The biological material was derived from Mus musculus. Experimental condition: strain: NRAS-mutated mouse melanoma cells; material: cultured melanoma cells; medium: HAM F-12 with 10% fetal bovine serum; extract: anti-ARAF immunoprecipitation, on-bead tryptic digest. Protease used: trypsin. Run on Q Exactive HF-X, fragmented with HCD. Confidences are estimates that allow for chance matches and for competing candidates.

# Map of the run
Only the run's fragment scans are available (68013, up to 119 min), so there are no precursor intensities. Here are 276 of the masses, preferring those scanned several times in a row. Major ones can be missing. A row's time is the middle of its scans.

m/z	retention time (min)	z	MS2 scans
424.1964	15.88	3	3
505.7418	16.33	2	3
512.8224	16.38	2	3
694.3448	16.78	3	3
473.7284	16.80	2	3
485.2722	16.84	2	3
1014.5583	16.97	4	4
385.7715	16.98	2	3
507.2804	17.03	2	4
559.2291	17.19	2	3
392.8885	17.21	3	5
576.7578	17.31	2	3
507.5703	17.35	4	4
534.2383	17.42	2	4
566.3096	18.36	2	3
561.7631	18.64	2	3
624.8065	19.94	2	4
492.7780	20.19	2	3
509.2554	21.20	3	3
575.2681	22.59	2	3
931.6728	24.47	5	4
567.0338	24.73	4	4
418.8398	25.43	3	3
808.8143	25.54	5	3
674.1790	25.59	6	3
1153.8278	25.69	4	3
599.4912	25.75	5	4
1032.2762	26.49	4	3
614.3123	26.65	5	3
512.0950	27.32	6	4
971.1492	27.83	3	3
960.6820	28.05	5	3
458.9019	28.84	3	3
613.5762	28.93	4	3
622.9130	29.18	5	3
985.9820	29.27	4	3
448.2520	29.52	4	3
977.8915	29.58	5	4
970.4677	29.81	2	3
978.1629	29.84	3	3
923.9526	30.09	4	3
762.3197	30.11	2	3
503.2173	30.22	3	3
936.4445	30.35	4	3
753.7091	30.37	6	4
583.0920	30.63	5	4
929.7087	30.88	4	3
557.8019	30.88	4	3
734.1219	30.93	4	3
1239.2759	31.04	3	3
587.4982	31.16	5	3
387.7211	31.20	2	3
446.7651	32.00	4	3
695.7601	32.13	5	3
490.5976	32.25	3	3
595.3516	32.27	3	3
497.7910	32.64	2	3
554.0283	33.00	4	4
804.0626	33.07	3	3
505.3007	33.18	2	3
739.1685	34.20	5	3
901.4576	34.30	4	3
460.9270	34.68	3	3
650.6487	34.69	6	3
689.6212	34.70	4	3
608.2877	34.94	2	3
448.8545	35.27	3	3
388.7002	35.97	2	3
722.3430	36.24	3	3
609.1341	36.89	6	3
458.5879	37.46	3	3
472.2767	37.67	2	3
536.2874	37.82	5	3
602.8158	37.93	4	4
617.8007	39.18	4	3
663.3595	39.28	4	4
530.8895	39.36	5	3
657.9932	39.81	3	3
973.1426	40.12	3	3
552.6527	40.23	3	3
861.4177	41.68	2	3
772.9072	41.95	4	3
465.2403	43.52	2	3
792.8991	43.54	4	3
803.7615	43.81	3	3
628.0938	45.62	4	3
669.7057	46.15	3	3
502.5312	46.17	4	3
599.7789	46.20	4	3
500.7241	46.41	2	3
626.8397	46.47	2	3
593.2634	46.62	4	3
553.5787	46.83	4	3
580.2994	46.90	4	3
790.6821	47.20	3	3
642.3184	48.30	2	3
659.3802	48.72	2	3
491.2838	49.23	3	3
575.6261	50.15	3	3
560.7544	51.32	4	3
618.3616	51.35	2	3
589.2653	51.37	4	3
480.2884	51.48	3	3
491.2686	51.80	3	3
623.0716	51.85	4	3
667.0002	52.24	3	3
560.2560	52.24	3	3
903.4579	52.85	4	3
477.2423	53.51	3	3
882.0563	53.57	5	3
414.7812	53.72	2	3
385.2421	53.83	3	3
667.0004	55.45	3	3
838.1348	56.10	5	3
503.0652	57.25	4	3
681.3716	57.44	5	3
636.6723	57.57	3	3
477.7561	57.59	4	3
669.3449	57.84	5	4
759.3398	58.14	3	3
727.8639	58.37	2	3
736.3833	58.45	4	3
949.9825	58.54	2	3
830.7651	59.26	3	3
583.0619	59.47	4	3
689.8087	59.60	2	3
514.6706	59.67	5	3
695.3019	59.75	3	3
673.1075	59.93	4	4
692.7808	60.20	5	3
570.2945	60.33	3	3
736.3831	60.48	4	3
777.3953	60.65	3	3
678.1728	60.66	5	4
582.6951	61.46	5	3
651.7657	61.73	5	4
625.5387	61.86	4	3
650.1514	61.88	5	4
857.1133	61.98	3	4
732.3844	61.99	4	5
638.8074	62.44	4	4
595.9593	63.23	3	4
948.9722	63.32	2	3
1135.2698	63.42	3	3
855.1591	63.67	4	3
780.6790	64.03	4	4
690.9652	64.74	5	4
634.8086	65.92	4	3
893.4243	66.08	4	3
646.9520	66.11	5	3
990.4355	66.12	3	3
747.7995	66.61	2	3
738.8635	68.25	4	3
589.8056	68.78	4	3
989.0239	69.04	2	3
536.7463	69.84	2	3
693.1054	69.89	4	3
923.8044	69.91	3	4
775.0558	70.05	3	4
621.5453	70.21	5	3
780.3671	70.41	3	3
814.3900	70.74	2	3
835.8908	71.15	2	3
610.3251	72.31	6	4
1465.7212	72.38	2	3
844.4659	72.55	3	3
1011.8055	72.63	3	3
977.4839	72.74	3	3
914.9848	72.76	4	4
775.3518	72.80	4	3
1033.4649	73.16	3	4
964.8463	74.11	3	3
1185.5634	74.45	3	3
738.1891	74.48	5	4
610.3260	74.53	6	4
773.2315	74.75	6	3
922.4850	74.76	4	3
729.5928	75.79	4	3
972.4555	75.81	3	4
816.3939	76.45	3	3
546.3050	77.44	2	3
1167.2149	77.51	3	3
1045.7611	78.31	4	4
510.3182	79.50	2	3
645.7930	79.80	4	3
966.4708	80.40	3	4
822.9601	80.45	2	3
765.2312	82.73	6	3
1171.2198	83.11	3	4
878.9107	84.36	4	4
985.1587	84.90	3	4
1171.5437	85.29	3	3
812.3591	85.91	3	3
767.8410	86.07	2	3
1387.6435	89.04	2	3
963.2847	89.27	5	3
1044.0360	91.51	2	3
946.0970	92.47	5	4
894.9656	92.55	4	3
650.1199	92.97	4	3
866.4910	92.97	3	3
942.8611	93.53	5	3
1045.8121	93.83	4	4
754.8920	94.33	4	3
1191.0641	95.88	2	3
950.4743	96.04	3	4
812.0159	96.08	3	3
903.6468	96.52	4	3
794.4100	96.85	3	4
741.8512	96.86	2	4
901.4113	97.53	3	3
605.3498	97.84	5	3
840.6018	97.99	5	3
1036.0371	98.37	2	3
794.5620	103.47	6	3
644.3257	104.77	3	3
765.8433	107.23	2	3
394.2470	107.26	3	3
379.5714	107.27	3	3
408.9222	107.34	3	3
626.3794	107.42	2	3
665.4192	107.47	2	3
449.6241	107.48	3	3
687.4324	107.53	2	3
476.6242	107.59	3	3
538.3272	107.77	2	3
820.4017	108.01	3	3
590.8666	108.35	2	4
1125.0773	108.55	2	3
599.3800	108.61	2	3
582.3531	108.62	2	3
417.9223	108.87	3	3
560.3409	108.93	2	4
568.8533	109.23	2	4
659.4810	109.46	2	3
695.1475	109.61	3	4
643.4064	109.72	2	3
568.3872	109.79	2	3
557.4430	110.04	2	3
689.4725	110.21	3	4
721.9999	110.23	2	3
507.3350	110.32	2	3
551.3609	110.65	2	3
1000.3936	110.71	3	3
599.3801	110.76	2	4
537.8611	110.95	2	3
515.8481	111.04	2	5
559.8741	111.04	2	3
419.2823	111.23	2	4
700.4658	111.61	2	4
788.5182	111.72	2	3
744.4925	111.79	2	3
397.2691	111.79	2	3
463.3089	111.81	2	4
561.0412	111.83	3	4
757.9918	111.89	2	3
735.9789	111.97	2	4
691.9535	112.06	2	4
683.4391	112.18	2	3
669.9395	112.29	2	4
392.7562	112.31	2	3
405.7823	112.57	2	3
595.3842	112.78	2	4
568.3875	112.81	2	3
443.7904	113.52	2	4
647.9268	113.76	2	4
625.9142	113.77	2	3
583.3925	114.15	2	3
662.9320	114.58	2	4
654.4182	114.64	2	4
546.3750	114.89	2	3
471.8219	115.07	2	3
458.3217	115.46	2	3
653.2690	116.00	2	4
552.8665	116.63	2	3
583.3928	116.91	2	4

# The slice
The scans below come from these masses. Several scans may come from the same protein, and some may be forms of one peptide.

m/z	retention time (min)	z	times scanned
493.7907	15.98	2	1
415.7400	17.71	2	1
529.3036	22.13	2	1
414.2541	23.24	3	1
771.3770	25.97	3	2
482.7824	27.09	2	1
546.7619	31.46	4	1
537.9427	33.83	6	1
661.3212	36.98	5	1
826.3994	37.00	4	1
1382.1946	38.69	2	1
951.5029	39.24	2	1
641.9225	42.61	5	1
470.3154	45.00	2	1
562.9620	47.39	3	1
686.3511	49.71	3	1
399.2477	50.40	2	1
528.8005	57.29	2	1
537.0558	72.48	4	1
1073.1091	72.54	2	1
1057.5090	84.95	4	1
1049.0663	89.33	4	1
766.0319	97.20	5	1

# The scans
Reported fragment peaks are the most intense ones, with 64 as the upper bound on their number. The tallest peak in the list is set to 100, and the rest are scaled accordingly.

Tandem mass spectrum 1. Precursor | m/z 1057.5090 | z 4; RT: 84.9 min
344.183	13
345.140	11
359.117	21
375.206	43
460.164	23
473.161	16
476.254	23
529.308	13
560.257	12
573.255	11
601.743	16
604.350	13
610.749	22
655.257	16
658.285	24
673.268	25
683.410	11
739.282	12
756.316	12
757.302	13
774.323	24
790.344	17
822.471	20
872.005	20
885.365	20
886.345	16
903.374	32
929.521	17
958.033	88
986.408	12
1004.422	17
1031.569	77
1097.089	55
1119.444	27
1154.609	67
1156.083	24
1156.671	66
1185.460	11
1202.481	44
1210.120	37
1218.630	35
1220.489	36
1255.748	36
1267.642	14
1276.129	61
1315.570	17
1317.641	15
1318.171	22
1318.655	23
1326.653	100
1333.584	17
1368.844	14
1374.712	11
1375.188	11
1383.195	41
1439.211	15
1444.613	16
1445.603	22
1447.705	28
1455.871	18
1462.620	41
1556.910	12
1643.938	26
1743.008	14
Candidate: NQDDSLTETDTLEITDQDMFGDVSTSLVVPEKVKTPMK [secure]
Protein: Phosphofurin acidic cluster sorting protein 1 (Pacs1, Q8K212)
Peak labels: 344.183 = int. LTE, 345.140 = int. TDQ, 359.117 = int. QDD, 375.206 = y3, 460.164 = int. TDQD, 473.161 = b4, 476.254 = y4, 529.308 = y9++, 604.350 = y5, 655.257 = b6-H2O, 673.268 = b6, 683.410 = int. PEKVKT, 756.316 = b7-H2O, 757.302 = b7-NH3, 774.323 = b7, 822.471 = y15++, 872.005 = y16++, 885.365 = b8-H2O, 886.345 = b8-NH3, 903.374 = b8, 929.521 = y17++, 958.033 = y18++, 986.408 = b9-H2O, 1004.422 = b9, 1031.569 = y19++, 1097.089 = y20++, 1119.444 = b10, 1154.609 = y21++, 1156.671 = y10, 1202.481 = b11-H2O, 1210.120 = y22-NH3++, 1218.630 = y22++, 1220.489 = b11, 1255.748 = y11, 1267.642 = y23-NH3++, 1276.129 = y23++, 1315.570 = b12-H2O, 1317.641 = y24-H2O++, 1318.171 = y24-NH3++, 1326.653 = y24++, 1333.584 = b12, 1368.844 = y12, 1374.712 = y25-NH3++, 1383.195 = y25++, 1439.211 = y26-NH3++, 1444.613 = b13-H2O, 1445.603 = b13-NH3, 1447.705 = y26++, 1455.871 = y13, 1462.620 = b13, 1556.910 = y14, 1643.938 = y15, 1743.008 = y16

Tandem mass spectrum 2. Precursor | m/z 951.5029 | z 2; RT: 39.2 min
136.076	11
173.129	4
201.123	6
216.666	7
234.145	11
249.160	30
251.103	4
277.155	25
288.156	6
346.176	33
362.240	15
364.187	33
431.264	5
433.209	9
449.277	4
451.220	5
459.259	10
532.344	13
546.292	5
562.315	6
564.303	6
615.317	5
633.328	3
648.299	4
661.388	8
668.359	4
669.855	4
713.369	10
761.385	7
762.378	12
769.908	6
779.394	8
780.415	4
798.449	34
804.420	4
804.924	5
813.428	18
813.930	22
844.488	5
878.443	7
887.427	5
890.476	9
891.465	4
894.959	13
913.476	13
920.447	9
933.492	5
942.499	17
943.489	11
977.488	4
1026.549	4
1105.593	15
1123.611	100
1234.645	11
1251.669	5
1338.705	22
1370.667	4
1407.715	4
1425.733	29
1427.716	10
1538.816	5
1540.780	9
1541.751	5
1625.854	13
Candidate: IYSLSSQPIDHEGIKSK [secure]
Protein: Phosphofurin acidic cluster sorting protein 1 (Pacs1, Q8K212)
Peak labels: 136.076 = Imm-Y, 173.129 = int. SL-CO, 201.123 = int. SL, 234.145 = y2, 249.160 = a2, 251.103 = int. YS, 277.155 = b2, 288.156 = int. SLS, 346.176 = b3-H2O, 362.240 = y3, 364.187 = b3, 451.220 = int. YSLS, 459.259 = b4-H2O, 532.344 = y5, 546.292 = b5-H2O, 562.315 = y10++, 564.303 = b5, 633.328 = b6-H2O, 661.388 = y6, 669.855 = y12++, 713.369 = y13++, 761.385 = b7-H2O, 769.908 = y14++, 779.394 = b7, 798.449 = y7, 804.420 = y15-H2O++, 804.924 = y15-H2O++ isotope, 813.428 = y15++, 813.930 = y15++ isotope, 878.443 = b16++, 894.959 = y16++, 913.476 = y8, 942.499 = parent-H2O++, 1026.549 = y9, 1105.593 = y10-H2O, 1123.611 = y10, 1234.645 = y11-NH3, 1251.669 = y11, 1338.705 = y12, 1370.667 = b12, 1407.715 = y13-H2O, 1425.733 = y13, 1538.816 = y14, 1540.780 = b14, 1625.854 = y15

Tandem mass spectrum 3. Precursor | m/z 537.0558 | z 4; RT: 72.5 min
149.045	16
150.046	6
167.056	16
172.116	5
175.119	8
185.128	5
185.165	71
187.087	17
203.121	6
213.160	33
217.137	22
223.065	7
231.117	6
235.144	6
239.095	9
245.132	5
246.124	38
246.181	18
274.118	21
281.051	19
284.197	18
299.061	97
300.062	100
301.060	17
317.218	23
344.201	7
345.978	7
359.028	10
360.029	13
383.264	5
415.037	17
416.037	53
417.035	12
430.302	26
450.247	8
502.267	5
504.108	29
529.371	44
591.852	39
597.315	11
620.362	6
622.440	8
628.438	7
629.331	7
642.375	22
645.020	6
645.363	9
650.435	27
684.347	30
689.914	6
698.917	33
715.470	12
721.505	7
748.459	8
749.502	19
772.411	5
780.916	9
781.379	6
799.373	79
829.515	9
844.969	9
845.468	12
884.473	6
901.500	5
Candidate: LVMLKEMDKDLNSVVIAVK [secure]
Protein: Phosphofurin acidic cluster sorting protein 1 (Pacs1, Q8K212)
Peak labels: 185.165 = a2, 213.160 = b2, 246.181 = y2, 284.197 = int. VIA, 317.218 = y3, 344.201 = b3, 383.264 = int. VVIA, 430.302 = y4, 502.267 = int. MLKE, 529.371 = y5, 628.438 = y6, 645.020 = y17+++, 715.470 = y7, 772.411 = y14-NH3++, 780.916 = y14++, 829.515 = y8, 844.969 = y15++, 845.468 = b7, 901.500 = y16++
Another precursor seems to contribute: SWDSFFQR, charge 2, m/z 536.75; its peaks: 175.119 = y1, 274.118 = b2, 450.247 = y3, 597.315 = y4, 684.347 = y5, 799.373 = y6

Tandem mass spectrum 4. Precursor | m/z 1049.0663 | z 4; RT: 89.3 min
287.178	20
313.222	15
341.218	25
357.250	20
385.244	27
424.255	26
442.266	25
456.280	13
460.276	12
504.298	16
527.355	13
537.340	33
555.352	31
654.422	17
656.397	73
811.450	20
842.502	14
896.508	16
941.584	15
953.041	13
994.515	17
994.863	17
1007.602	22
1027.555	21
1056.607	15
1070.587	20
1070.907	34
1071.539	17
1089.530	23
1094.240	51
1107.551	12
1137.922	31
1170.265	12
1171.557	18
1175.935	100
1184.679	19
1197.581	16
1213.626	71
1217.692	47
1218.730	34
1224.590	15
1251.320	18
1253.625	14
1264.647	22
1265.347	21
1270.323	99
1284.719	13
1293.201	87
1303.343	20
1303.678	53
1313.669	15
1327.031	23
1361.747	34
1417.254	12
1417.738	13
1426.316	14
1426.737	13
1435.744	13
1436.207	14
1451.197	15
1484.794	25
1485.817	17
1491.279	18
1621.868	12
Candidate: TLAVGLINMAEVMQHPNEGALVLGLHSNVKDVSVPVAEIK [secure]
Protein: Phosphofurin acidic cluster sorting protein 1 (Pacs1, Q8K212)
Peak labels: 341.218 = int. LIN, 357.250 = a4, 385.244 = b4, 424.255 = b5-H2O, 442.266 = b5, 460.276 = y4, 527.355 = a6, 537.340 = b6-H2O, 555.352 = b6, 656.397 = y6, 811.450 = y15++, 842.502 = y8, 896.508 = y17++, 941.584 = y9, 953.041 = y18++, 994.515 = y28+++, 1027.555 = y29+++, 1056.607 = y10, 1070.587 = y30+++, 1094.240 = y31+++, 1137.922 = y32+++, 1175.935 = y33+++, 1184.679 = y11, 1213.626 = y34+++, 1251.320 = y35+++, 1270.323 = y36+++, 1284.719 = y25-NH3++, 1293.201 = y25++, 1303.343 = y37+++, 1303.678 = y37+++ isotope, 1327.031 = y38+++, 1361.747 = y26++, 1417.254 = y27-NH3++, 1491.279 = y28++, 1621.868 = y15

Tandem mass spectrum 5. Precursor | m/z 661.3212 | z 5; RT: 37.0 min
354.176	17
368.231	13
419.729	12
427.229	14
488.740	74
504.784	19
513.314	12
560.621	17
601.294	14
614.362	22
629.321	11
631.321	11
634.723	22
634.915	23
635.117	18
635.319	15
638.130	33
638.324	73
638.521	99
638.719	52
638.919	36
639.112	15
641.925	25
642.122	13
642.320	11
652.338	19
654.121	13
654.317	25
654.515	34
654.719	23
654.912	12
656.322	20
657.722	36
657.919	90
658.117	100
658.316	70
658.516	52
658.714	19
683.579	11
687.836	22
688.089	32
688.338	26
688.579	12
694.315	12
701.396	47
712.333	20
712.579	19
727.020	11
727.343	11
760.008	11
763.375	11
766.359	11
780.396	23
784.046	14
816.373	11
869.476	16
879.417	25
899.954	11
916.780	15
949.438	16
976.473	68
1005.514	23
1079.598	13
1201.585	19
Candidate: QLS[Phospho]KPLSERTNSSDSERSPDLGHSTQIPR [outside chance]; else QLSKPLS[Phospho]ERTNSSDSERSPDLGHSTQIPR [outside chance]; else QLSKPLSERTNS[Phospho]SDSERSPDLGHSTQIPR [outside chance]; else QLSKPLSERTNSS[Phospho]DSERSPDLGHSTQIPR [outside chance]
Protein: Phosphofurin acidic cluster sorting protein 1 (Pacs1, Q8K212), if the peptide is right
Peak labels, assuming the first: 368.231 = y3-NH3, 419.729 = y7++, 504.784 = y9++, 513.314 = y4, 560.621 = y15+++, 614.362 = y5, 657.722 = parent-H2O^5, 657.919 = parent-NH3^5, 658.117 = parent-NH3^5 isotope, 658.316 = parent-NH3^5 2nd isotope, 658.516 = parent-NH3^5 3rd isotope, 701.396 = y6, 727.343 = b19+++

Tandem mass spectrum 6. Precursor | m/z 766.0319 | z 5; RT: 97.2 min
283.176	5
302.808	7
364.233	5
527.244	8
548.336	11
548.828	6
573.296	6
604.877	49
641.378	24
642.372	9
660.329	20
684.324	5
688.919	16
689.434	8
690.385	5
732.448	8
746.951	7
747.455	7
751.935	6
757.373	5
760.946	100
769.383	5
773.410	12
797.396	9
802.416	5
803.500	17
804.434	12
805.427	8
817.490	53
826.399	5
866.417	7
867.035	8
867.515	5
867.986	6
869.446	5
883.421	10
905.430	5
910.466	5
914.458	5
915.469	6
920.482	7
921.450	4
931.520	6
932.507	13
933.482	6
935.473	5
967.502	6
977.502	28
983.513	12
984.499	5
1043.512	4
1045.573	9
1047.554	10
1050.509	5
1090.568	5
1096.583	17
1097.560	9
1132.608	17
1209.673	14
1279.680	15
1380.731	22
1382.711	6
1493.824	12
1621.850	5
Candidate: RILRSNEIILPASGLVETELQLTFSLQYPHFLK [secure]
Protein: Phosphofurin acidic cluster sorting protein 1 (Pacs1, Q8K212)
Peak labels: 548.336 = b9++, 604.877 = b10++, 641.378 = y5, 688.919 = b12++, 732.448 = b13++, 751.935 = b14-H2O++, 760.946 = b14++, 804.434 = y6, 817.490 = b15++, 867.035 = b16++, 867.986 = y14++, 915.469 = y7-NH3, 932.507 = y7, 1045.573 = y8, 1047.554 = y17++, 1096.583 = y29+++, 1132.608 = y9, 1279.680 = y10, 1380.731 = y11, 1493.824 = y12, 1621.850 = y13

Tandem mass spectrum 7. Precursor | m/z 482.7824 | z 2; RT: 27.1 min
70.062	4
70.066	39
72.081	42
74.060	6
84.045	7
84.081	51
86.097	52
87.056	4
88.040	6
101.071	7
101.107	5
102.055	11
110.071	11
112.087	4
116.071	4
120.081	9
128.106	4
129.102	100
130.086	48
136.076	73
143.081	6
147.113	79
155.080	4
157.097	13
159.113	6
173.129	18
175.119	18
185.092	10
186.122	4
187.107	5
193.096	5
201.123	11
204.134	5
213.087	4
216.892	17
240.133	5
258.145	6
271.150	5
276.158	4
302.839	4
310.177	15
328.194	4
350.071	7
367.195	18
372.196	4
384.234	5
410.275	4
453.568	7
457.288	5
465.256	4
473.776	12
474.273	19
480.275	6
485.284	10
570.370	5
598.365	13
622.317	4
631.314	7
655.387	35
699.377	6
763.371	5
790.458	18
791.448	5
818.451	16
Candidate: NRTILGYK [secure]
Protein: Phosphofurin acidic cluster sorting protein 1 (Pacs1, Q8K212) (or a close relative)
Peak labels: 74.060 = Imm-T, 84.081 = Imm-K-NH3, 86.097 = Imm-L/I, 87.056 = a1, 101.107 = Imm-K, 112.087 = Imm-R-NH3, 129.102 = y1-H2O, 130.086 = y1-NH3, 136.076 = Imm-Y, 147.113 = y1, 271.150 = b2, 310.177 = y2, 328.194 = b6++, 367.195 = y3, 372.196 = b3, 457.288 = a4, 473.776 = parent-H2O++, 474.273 = parent-NH3++, 480.275 = y4, 485.284 = b4, 570.370 = a5, 598.365 = b5, 655.387 = b6, 790.458 = a7, 818.451 = b7

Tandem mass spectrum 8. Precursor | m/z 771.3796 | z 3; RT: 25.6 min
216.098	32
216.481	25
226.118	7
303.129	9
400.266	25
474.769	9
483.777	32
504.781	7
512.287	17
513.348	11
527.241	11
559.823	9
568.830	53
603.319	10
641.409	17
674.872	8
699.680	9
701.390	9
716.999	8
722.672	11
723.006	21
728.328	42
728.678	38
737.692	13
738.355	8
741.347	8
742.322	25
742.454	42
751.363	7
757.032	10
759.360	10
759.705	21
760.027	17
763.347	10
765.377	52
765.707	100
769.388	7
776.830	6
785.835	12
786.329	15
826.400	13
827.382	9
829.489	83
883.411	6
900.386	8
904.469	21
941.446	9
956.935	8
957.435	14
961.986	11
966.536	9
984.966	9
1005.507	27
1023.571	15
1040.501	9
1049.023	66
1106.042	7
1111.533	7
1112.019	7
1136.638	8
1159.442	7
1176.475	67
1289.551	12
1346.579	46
Candidate: TNSSDSERSPDLGHSTQIPRK [secure]
Protein: Phosphofurin acidic cluster sorting protein 1 (Pacs1, Q8K212)
Peak labels: 216.098 = b2, 303.129 = b3, 400.266 = y3, 474.769 = y8-H2O++, 483.777 = y8++, 512.287 = y9++, 513.348 = y4, 559.823 = y10-H2O++, 568.830 = y10++, 641.409 = y5, 674.872 = y12++, 699.680 = y19+++, 737.692 = y20+++, 742.322 = b14++, 742.454 = y6, 765.377 = parent-H2O+++, 765.707 = parent-NH3+++, 776.830 = b15-H2O++, 785.835 = b15++, 786.329 = b15++ isotope, 829.489 = y7, 900.386 = b17++, 904.469 = y16++, 956.935 = b18++, 957.435 = b18++ isotope, 961.986 = y17++, 966.536 = y8, 1005.507 = y18++, 1023.571 = y9, 1040.501 = y19-NH3++, 1049.023 = y19++, 1106.042 = y20++, 1136.638 = y10, 1159.442 = b11-NH3, 1176.475 = b11, 1289.551 = b12, 1346.579 = b13

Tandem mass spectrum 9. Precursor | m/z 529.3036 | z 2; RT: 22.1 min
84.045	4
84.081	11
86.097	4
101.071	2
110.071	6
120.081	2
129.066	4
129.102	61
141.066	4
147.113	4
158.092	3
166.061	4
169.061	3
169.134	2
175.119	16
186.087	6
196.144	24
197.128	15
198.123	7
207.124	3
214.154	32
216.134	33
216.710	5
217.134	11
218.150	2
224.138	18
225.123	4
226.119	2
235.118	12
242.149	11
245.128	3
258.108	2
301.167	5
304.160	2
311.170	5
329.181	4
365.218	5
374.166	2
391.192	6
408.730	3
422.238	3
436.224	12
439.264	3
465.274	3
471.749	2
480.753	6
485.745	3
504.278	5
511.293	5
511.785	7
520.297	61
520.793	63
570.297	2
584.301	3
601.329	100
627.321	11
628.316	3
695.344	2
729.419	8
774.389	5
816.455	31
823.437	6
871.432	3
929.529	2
Candidate: QLSKPLSER [secure]
Protein: Phosphofurin acidic cluster sorting protein 1 (Pacs1, Q8K212)
Peak labels: 84.045 = Imm-E-H2O, 84.081 = Imm-K-NH3, 86.097 = Imm-L/I, 101.071 = a1, 158.092 = y1-NH3, 175.119 = y1, 198.123 = int. SK-H2O, 214.154 = a2, 216.134 = int. SK, 224.138 = b2-H2O, 225.123 = b2-NH3, 242.149 = b2, 301.167 = y5++, 304.160 = y2, 311.170 = b3-H2O, 329.181 = b3, 365.218 = y6++, 374.166 = y3-NH3, 391.192 = y3, 408.730 = y7++, 439.264 = b4-H2O, 465.274 = y8++, 504.278 = y4, 520.297 = parent-H2O++, 520.793 = parent-NH3++, 584.301 = y5-NH3, 601.329 = y5, 729.419 = y6, 816.455 = y7, 929.529 = y8

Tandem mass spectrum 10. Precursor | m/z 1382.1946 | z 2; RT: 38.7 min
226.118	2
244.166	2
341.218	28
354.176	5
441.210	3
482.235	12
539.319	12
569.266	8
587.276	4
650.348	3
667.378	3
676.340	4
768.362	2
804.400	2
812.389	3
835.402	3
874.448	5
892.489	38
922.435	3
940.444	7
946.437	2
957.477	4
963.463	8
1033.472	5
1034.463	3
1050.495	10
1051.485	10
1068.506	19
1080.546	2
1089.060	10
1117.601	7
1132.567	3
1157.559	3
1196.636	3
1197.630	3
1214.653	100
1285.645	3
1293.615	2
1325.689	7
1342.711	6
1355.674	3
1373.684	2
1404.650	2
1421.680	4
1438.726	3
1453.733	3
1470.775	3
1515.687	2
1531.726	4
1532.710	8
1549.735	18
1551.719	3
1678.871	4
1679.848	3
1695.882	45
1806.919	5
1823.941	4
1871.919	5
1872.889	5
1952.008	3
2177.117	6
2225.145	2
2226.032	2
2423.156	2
Candidate: GSGVAQSPQQQPQQQPPQPQQPTPPK [secure]
Protein: Phosphofurin acidic cluster sorting protein 1 (Pacs1, Q8K212)
Peak labels: 226.118 = int. PQ, 244.166 = y2, 341.218 = y3, 354.176 = b5-H2O, 441.210 = int. QSPQ, 482.235 = b6-H2O, 539.319 = y5, 569.266 = b7-H2O, 587.276 = b7, 650.348 = y6-NH3, 667.378 = y6, 676.340 = int. PQQQPP, 812.389 = b9, 892.489 = y8, 922.435 = b10-H2O, 940.444 = b10, 1050.495 = b11-H2O, 1051.485 = b11-NH3, 1068.506 = b11, 1080.546 = y19-NH3++, 1089.060 = y19++, 1117.601 = y10, 1132.567 = y20++, 1196.636 = y11-H2O, 1197.630 = y11-NH3, 1214.653 = y11, 1293.615 = b13, 1325.689 = y12-NH3, 1342.711 = y12, 1373.684 = parent-NH3++, 1404.650 = b14-NH3, 1421.680 = b14, 1453.733 = y13-NH3, 1470.775 = y13, 1531.726 = b15-H2O, 1532.710 = b15-NH3, 1549.735 = b15, 1695.882 = y15, 1806.919 = y16-NH3, 1823.941 = y16, 1952.008 = y17, 2177.117 = y19, 2423.156 = b23

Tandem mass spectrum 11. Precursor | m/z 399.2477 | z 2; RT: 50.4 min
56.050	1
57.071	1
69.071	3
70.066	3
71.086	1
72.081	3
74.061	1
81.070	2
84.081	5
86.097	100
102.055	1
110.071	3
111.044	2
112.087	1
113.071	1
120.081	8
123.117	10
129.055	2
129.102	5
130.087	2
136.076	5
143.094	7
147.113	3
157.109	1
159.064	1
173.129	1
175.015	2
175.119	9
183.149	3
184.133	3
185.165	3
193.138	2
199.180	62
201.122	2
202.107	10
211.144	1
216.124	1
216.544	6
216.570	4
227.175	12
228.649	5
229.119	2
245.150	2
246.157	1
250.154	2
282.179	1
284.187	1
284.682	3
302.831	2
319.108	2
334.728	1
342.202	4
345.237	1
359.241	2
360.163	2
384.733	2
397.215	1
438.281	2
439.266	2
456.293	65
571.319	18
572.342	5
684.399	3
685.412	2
Candidate: IIDPLAR [secure]
Protein: Inactive rhomboid protein 1 (Rhbdf1, Q6PIX5)
Peak labels: 70.066 = Imm-P, 86.097 = Imm-L/I, 112.087 = Imm-R-NH3, 157.109 = y1-H2O, 175.119 = y1, 183.149 = int. PL-CO, 199.180 = a2, 201.122 = int. ID-CO, 211.144 = int. PL, 227.175 = b2, 228.649 = y4++, 229.119 = int. ID, 246.157 = y2, 282.179 = int. PLA, 342.202 = b3, 359.241 = y3, 438.281 = y4-H2O, 439.266 = y4-NH3, 456.293 = y4, 571.319 = y5, 684.399 = y6

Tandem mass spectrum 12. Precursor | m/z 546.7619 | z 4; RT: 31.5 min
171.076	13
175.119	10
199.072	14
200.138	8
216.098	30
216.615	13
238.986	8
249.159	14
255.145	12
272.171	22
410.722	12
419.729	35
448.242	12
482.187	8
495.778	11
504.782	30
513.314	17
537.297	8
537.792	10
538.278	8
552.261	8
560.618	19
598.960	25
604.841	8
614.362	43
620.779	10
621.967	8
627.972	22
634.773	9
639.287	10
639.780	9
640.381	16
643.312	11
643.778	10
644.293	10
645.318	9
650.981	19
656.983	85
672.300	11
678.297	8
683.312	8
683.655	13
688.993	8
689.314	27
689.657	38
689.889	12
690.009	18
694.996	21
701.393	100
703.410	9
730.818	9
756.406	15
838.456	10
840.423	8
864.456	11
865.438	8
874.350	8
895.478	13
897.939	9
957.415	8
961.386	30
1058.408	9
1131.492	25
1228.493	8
Against scan 8, the neutral mass is about 128.10 Da lighter. The peaks in common include scan 8's b2. Moved by the same mass: scan 8's y3 to 272.171 (y2 here), y5 to 513.314 (y4 here), y6 to 614.362 (y5 here), y7 to 701.393 (y6 here), y8 to 838.456 (y7 here).
Candidate: TNSSDSERSPDLGHSTQIPR [secure]
Protein: Phosphofurin acidic cluster sorting protein 1 (Pacs1, Q8K212)
Peak labels: 175.119 = y1, 199.072 = b2-NH3, 216.098 = b2, 255.145 = y2-NH3, 272.171 = y2, 410.722 = y7-H2O++, 419.729 = y7++, 448.242 = y8++, 495.778 = y9-H2O++, 504.782 = y9++, 513.314 = y4, 560.618 = y15+++, 598.960 = y16+++, 614.362 = y5, 627.972 = y17+++, 656.983 = y18+++, 694.996 = y19+++, 701.393 = y6, 838.456 = y7, 840.423 = y15++, 895.478 = y8, 897.939 = y16++

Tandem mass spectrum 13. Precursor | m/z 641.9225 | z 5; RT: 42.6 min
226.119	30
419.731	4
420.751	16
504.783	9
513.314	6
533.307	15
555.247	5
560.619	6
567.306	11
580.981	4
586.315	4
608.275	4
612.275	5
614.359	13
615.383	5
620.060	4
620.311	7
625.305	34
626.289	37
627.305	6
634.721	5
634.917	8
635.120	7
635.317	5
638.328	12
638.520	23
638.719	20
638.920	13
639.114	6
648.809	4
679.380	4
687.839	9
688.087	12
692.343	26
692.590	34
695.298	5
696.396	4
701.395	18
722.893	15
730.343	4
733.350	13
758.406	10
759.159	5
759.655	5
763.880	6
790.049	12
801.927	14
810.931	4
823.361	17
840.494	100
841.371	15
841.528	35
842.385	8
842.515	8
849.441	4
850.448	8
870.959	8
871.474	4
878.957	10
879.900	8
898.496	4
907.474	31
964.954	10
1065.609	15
Compared with scan 12, the neutral mass is about 1021.56 Da heavier. Shared peaks include scan 12's y4, y5, y6, y7++, y9++ and y15+++.
Candidate: [Gln->pyro-Glu]-QLSKPLSERTNSSDSERSPDLGHSTQIPR [uncertain]
Protein: Phosphofurin acidic cluster sorting protein 1 (Pacs1, Q8K212), if the peptide is right
Peak labels: 419.731 = y7++, 504.783 = y9++, 513.314 = y4, 560.619 = y15+++, 614.359 = y5, 638.520 = parent-NH3^5, 638.719 = parent-NH3^5 isotope, 638.920 = parent-NH3^5 2nd isotope, 639.114 = parent-NH3^5 3rd isotope, 701.395 = y6, 733.350 = b20+++, 763.880 = b14++, 790.049 = b22+++, 849.441 = b8-NH3

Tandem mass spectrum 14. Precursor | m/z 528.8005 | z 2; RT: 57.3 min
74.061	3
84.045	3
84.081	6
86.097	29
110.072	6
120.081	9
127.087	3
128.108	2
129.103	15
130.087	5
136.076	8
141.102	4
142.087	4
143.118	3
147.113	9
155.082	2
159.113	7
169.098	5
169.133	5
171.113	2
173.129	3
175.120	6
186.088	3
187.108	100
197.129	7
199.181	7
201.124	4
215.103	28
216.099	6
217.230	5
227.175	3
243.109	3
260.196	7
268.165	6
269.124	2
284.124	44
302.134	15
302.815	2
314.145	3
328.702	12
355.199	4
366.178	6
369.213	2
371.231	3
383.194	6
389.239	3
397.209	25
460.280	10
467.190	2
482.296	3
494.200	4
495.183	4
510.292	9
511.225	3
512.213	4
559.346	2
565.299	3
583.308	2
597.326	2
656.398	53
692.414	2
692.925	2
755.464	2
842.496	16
Against scan 4, the neutral mass is about 3136.65 Da lighter. The peaks in common include scan 4's y4, y6 and y8.
Candidate: DVSVPVAEIK [secure]
Protein: Phosphofurin acidic cluster sorting protein 1 (Pacs1, Q8K212)
Peak labels: 84.045 = Imm-E-H2O, 84.081 = Imm-K-NH3, 86.097 = Imm-L/I, 129.103 = y1-H2O, 130.087 = y1-NH3, 143.118 = int. VA-CO, 147.113 = y1, 169.133 = int. VP-CO, 171.113 = int. VA, 187.108 = a2, 197.129 = int. VP, 215.103 = b2, 260.196 = y2, 268.165 = int. PVA, 284.124 = b3-H2O, 302.134 = b3, 328.702 = y6++, 371.231 = y3-H2O, 383.194 = b4-H2O, 389.239 = y3, 397.209 = int. PVAE, 460.280 = y4, 510.292 = int. PVAEI, 559.346 = y5, 597.326 = b6, 656.398 = y6, 755.464 = y7, 842.496 = y8

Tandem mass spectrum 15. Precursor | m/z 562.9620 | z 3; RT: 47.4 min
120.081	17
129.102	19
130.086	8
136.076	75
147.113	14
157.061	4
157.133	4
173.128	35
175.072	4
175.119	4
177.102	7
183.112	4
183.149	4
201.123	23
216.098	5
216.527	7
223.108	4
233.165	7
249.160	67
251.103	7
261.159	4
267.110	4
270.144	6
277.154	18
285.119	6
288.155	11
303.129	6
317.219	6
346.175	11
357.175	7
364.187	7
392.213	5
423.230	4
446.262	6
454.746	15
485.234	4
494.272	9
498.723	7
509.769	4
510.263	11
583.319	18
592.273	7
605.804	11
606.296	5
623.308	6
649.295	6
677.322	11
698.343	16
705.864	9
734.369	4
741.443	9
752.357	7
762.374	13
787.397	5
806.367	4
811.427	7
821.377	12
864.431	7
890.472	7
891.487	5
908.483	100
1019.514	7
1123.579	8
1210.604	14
Relative to scan 2, this peptide measures about 215.13 Da lighter. Shared peaks include scan 2's b2 and b3. Shifted by that mass: that scan's y3 to 147.113 (y1 here), y5 to 317.219 (y3 here), y6 to 446.262 (y4 here), y7 to 583.319 (y5 here), y8 to 698.343 (y6 here).
Candidate: IYSLSSQPIDHEGIK [secure]
Protein: Phosphofurin acidic cluster sorting protein 1 (Pacs1, Q8K212)
Peak labels: 129.102 = y1-H2O, 130.086 = y1-NH3, 136.076 = Imm-Y, 147.113 = y1, 157.061 = int. SS-H2O, 173.128 = int. SL-CO, 175.072 = int. SS, 183.112 = int. SL-H2O, 201.123 = int. SL, 216.098 = int. SQ, 223.108 = int. YS-CO, 249.160 = a2, 251.103 = int. YS, 267.110 = int. HE, 270.144 = int. SLS-H2O, 277.154 = b2, 285.119 = int. SSQ-H2O, 288.155 = int. SLS, 303.129 = int. SSQ, 317.219 = y3, 346.175 = b3-H2O, 364.187 = b3, 446.262 = y4, 454.746 = y8++, 509.769 = y9-H2O++, 510.263 = y9-NH3++, 583.319 = y5, 592.273 = int. PIDHE, 605.804 = y11++, 649.295 = int. PIDHEG, 677.322 = b12-NH3++, 698.343 = y6, 705.864 = y13++, 787.397 = y14++, 811.427 = y7, 890.472 = y8-H2O, 908.483 = y8, 1019.514 = y9-NH3, 1123.579 = y10, 1210.604 = y11

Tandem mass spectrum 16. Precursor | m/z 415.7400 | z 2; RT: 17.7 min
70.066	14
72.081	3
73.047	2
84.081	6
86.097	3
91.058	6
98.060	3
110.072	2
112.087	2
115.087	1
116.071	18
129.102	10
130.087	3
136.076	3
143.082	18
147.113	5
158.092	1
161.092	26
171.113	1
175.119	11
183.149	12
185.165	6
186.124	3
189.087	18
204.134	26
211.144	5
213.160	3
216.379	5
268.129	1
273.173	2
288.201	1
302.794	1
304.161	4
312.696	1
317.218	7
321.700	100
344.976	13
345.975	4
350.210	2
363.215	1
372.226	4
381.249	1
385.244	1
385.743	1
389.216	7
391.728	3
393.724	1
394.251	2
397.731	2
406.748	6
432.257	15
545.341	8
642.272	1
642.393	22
Candidate: STPLKER [secure]
Protein: Phosphofurin acidic cluster sorting protein 1 (Pacs1, Q8K212)
Peak labels: 70.066 = Imm-P, 84.081 = Imm-K-NH3, 86.097 = Imm-L/I, 112.087 = Imm-R-NH3, 158.092 = y1-NH3, 161.092 = a2, 175.119 = y1, 183.149 = int. PL-CO, 189.087 = b2, 211.144 = int. PL, 268.129 = b3-H2O, 273.173 = y4++, 304.161 = y2, 312.696 = y5-H2O++, 321.700 = y5++, 363.215 = y6-H2O++, 372.226 = y6++, 432.257 = y3, 545.341 = y4, 642.393 = y5

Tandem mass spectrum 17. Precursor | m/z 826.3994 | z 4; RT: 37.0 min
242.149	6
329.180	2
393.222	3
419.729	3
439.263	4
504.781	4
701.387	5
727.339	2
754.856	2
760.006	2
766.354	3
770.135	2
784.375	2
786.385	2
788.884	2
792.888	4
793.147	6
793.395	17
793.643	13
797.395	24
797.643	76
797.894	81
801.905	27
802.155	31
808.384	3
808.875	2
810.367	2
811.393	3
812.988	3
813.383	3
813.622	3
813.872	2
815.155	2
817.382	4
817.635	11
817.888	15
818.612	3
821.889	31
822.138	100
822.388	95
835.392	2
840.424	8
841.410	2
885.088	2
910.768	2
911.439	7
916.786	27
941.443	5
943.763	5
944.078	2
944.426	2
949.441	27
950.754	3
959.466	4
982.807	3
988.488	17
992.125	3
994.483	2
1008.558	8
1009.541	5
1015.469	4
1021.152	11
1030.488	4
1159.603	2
Candidate: QLSKPLS[Phospho]ERTNSSDSERSPDLGHSTQIPR [outside chance]; else QLS[Phospho]KPLSERTNSSDSERSPDLGHSTQIPR [outside chance]; else QLSKPLSERTNS[Phospho]SDSERSPDLGHSTQIPR [outside chance]; else QLSKPLSERT[Phospho]NSSDSERSPDLGHSTQIPR [outside chance]
Protein: Phosphofurin acidic cluster sorting protein 1 (Pacs1, Q8K212), if the peptide is right
Peak labels, assuming the first: 242.149 = b2, 329.180 = b3, 419.729 = y7++, 439.263 = b4-H2O, 504.781 = y9++, 701.387 = y6, 727.339 = b19+++, 754.856 = b13++, 801.905 = parent-H3PO4++++, 802.155 = parent-H3PO4++++ isotope, 817.382 = b7-NH3, 821.889 = parent-H2O++++, 822.138 = parent-NH3++++, 822.388 = b22+++, 840.424 = y15++, 941.443 = y17++, 949.441 = y25+++, 992.125 = y26+++, 1008.558 = y9, 1021.152 = y27+++

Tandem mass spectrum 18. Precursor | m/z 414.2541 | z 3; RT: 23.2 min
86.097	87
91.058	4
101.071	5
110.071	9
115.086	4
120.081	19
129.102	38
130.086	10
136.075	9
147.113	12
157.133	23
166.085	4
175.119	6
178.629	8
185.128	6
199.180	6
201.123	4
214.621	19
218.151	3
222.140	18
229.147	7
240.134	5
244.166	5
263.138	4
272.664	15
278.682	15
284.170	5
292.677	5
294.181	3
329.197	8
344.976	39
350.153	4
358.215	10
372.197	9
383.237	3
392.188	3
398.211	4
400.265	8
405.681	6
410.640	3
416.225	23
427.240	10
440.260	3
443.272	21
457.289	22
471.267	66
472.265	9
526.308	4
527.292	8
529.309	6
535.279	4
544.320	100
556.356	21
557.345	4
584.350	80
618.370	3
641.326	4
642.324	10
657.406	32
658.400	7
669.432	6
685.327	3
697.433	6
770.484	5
Candidate: GRGTVLLSGPRK [secure]
Protein: Large ribosomal subunit protein eL18 (Rpl18, P35980)
Peak labels: 86.097 = Imm-L/I, 129.102 = y1-H2O, 130.086 = y1-NH3, 147.113 = y1, 201.123 = int. TV, 229.147 = y4++, 272.664 = y5++, 292.677 = b6++, 372.197 = b4, 383.237 = y3-NH3, 398.211 = int. SGPR, 400.265 = y3, 440.260 = y4-NH3, 443.272 = a5, 457.289 = y4, 471.267 = b5, 526.308 = y5-H2O, 527.292 = y5-NH3, 544.320 = y5, 556.356 = a6, 584.350 = b6, 657.406 = y6, 697.433 = b7, 770.484 = y7

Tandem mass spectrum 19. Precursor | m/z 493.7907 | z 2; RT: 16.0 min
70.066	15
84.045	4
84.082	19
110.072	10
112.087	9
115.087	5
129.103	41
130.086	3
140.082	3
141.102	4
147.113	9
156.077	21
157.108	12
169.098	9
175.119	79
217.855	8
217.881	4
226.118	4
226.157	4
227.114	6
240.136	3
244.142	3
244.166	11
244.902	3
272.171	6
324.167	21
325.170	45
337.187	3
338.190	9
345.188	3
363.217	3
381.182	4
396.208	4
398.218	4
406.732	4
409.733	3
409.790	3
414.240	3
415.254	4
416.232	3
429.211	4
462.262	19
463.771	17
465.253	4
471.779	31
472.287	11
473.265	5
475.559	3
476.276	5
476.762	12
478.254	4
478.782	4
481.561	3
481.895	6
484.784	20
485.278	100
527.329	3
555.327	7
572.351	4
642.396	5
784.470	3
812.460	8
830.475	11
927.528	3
Against scan 16, this peptide measures about 156.10 Da heavier. Recurring here: that scan's y1 and y5. Shifted by that mass: that scan's b2 to 345.188 (b3 here).
Candidate: RSTPLKER [probable]
Protein: Phosphofurin acidic cluster sorting protein 1 (Pacs1, Q8K212)
Peak labels: 70.066 = Imm-P, 84.045 = Imm-E-H2O, 84.082 = Imm-K-NH3, 112.087 = Imm-R-NH3, 157.108 = y1-H2O, 175.119 = y1, 227.114 = b2-NH3, 244.142 = b2, 345.188 = b3, 363.217 = y6-H2O++, 398.218 = b7-NH3++, 406.732 = b7++, 484.784 = parent-H2O++, 485.278 = parent-NH3++, 527.329 = y4-H2O, 555.327 = b5, 642.396 = y5, 784.470 = a7, 812.460 = b7, 830.475 = y7

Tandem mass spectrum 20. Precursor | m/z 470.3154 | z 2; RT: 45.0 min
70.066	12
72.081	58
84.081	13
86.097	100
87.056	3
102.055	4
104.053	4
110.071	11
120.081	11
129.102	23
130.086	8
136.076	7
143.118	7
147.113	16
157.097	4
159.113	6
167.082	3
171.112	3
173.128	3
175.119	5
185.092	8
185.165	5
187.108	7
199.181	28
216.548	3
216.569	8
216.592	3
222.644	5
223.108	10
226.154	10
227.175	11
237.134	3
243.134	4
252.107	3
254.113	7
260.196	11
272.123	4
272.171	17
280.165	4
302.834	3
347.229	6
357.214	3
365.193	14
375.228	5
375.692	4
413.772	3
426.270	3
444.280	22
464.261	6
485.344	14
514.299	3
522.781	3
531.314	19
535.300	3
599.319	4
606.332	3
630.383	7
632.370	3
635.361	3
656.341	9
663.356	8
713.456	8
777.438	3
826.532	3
Candidate: ILEVPKLK [secure]
Protein: Large ribosomal subunit protein eL18 (Rpl18, P35980)
Peak labels: 70.066 = Imm-P, 72.081 = Imm-V, 84.081 = Imm-K-NH3, 86.097 = Imm-L/I, 102.055 = Imm-E, 129.102 = y1-H2O, 130.086 = y1-NH3, 147.113 = y1, 199.181 = a2, 226.154 = int. PK, 227.175 = b2, 243.134 = int. LE, 260.196 = y2, 413.772 = y7++, 485.344 = y4, 713.456 = y6, 826.532 = y7
Another precursor seems to contribute: LNHVAAGLVSPSLK, charge 3, m/z 469.28; its peaks: 347.229 = y3, 365.193 = b3, 444.280 = y4, 464.261 = b4, 531.314 = y5, 535.300 = b5, 606.332 = b6, 630.383 = y6, 663.356 = b7

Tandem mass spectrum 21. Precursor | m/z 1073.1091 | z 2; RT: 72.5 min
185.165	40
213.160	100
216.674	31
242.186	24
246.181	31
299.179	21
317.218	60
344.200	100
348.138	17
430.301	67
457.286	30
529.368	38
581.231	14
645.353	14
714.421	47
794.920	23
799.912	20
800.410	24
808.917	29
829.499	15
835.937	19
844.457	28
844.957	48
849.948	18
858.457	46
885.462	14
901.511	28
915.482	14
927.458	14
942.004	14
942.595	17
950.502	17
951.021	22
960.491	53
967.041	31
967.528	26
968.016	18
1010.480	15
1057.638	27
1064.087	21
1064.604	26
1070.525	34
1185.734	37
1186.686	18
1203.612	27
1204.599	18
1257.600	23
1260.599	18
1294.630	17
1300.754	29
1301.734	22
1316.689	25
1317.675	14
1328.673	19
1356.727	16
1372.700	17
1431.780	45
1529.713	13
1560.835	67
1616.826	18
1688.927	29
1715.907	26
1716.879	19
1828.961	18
The same neutral mass as scan 3, at another charge and at about the same time. Recurring here: that scan's b3, y2, y3, y4, y5, y8, y15++ and y16++.
Candidate: LVMLKEMDKDLNSVVIAVK [secure]
Protein: Phosphofurin acidic cluster sorting protein 1 (Pacs1, Q8K212)
Peak labels: 185.165 = a2, 213.160 = b2, 242.186 = int. LK, 246.181 = y2, 317.218 = y3, 344.200 = b3, 430.301 = y4, 457.286 = b4, 529.368 = y5, 714.421 = b6, 799.912 = b14-H2O++, 800.410 = b14-NH3++, 808.917 = b14++, 829.499 = y8, 844.957 = y15++, 849.948 = b15-NH3++, 858.457 = b15++, 901.511 = y16++, 942.004 = b17-NH3++, 942.595 = y9, 950.502 = b17++, 960.491 = b8, 967.041 = y17++, 1057.638 = y10, 1064.087 = parent-H2O++, 1064.604 = parent-NH3++, 1185.734 = y11, 1203.612 = b10, 1300.754 = y12, 1316.689 = b11, 1431.780 = y13, 1560.835 = y14, 1616.826 = b14, 1688.927 = y15, 1715.907 = b15, 1828.961 = b16

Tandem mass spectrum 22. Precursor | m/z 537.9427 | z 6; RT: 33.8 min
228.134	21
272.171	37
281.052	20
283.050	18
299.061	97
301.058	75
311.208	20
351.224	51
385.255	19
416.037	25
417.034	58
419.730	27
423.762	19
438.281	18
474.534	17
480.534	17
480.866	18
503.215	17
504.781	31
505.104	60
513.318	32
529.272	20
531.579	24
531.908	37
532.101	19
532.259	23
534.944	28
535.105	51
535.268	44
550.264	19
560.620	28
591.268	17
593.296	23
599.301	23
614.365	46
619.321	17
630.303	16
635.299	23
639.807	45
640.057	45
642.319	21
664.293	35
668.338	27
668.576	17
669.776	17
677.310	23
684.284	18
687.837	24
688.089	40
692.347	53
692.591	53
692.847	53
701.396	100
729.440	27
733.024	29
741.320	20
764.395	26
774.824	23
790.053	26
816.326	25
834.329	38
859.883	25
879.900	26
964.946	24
Compared with scan 12, this peptide measures about 1038.59 Da heavier. Shared peaks include scan 12's y2, y4, y5, y6, y7++, y9++ and y15+++.
Candidate: QLSKPLSERTNSSDSERSPDLGHSTQIPR [probable]
Protein: Phosphofurin acidic cluster sorting protein 1 (Pacs1, Q8K212)
Peak labels: 272.171 = y2, 385.255 = y3, 419.730 = y7++, 504.781 = y9++, 513.318 = y4, 534.944 = parent-H2O^6, 535.105 = parent-NH3^6, 535.268 = parent-NH3^6 isotope, 560.620 = y15+++, 614.365 = y5, 619.321 = b11-NH3++, 668.338 = b18+++, 701.396 = y6

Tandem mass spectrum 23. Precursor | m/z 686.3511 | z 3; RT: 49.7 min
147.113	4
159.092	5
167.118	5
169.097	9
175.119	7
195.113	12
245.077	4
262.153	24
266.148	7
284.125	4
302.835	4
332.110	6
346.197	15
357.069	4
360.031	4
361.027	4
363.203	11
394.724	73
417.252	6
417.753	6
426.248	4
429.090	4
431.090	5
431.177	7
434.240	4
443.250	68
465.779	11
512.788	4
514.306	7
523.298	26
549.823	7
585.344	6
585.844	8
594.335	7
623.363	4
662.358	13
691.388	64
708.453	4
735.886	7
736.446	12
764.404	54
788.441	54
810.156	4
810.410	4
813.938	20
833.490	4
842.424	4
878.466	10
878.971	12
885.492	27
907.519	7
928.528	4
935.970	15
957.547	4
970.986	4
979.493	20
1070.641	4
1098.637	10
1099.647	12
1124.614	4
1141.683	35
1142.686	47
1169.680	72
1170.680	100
Candidate: VSDEVGFGLEHVSREQIR [secure]
Protein: Phosphofurin acidic cluster sorting protein 1 (Pacs1, Q8K212)
Peak labels: 169.097 = b2-H2O, 175.119 = y1, 284.125 = b3-H2O, 332.110 = int. SDE, 394.724 = y6++, 431.177 = b4, 512.788 = y8++, 662.358 = y11++, 735.886 = y12++, 764.404 = y13++, 788.441 = y6, 813.938 = y14++, 878.466 = y15++, 878.971 = y15++ isotope, 935.970 = y16++, 970.986 = y17-NH3++, 979.493 = y17++
Another precursor seems to contribute: AAVGPARLPPPAAPPPAPPPGR, charge 3, m/z 685.39; its peaks: 426.248 = y4, 523.298 = y5, 594.335 = y6, 623.363 = b7, 691.388 = y7, 736.446 = b8, 885.492 = y9, 1098.637 = b12, 1124.614 = y12, 1169.680 = b13

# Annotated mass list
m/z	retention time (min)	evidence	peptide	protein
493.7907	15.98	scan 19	RSTPLKER	Pacs1
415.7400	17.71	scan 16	STPLKER	Pacs1
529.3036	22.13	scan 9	QLSKPLSER	Pacs1
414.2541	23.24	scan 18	GRGTVLLSGPRK	Rpl18
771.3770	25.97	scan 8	TNSSDSERSPDLGHSTQIPRK	Pacs1
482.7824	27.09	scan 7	NRTILGYK	Pacs1 (or a close relative)
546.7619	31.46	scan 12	TNSSDSERSPDLGHSTQIPR	Pacs1
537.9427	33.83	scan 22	QLSKPLSERTNSSDSERSPDLGHSTQIPR	Pacs1
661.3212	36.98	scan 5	QLS[Phospho]KPLSERTNSSDSERSPDLGHSTQIPR (only a guess)	Pacs1, if the peptide is right
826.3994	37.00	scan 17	QLSKPLS[Phospho]ERTNSSDSERSPDLGHSTQIPR (only a guess)	Pacs1, if the peptide is right
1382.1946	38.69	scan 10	GSGVAQSPQQQPQQQPPQPQQPTPPK	Pacs1
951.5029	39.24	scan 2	IYSLSSQPIDHEGIKSK	Pacs1
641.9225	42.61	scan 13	[Gln->pyro-Glu]-QLSKPLSERTNSSDSERSPDLGHSTQIPR (uncertain)	Pacs1, if the peptide is right
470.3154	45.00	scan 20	ILEVPKLK	Rpl18
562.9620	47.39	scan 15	IYSLSSQPIDHEGIK	Pacs1
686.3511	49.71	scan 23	VSDEVGFGLEHVSREQIR	Pacs1
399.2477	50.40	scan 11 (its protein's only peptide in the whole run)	IIDPLAR	Rhbdf1 (rests on one peptide)
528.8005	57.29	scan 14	DVSVPVAEIK	Pacs1
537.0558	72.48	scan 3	LVMLKEMDKDLNSVVIAVK	Pacs1
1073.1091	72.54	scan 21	LVMLKEMDKDLNSVVIAVK	Pacs1
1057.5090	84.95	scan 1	NQDDSLTETDTLEITDQDMFGDVSTSLVVPEKVKTPMK	Pacs1
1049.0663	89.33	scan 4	TLAVGLINMAEVMQHPNEGALVLGLHSNVKDVSVPVAEIK	Pacs1
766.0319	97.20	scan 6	RILRSNEIILPASGLVETELQLTFSLQYPHFLK	Pacs1

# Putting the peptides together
- Scans 1, 2, 3, 4, 6, 7, 8, 9, 10, 12, 14, 15, 16, 19, 21, 22 and 23: 16 peptides of Phosphofurin acidic cluster sorting protein 1 (Pacs1, Q8K212). These scans cover residues 22-47, 126-144, 150-182, 200-264, 341-358, 445-482 and 507-544 of its 961 residues. 1 of the peptides could also come from a close relative. Scans 5, 13 and 17 may belong here too.
- Scans 18 and 20: 2 peptides of Large ribosomal subunit protein eL18 (Rpl18, P35980). These scans cover residues 92-99 and 133-144 of its 188 residues.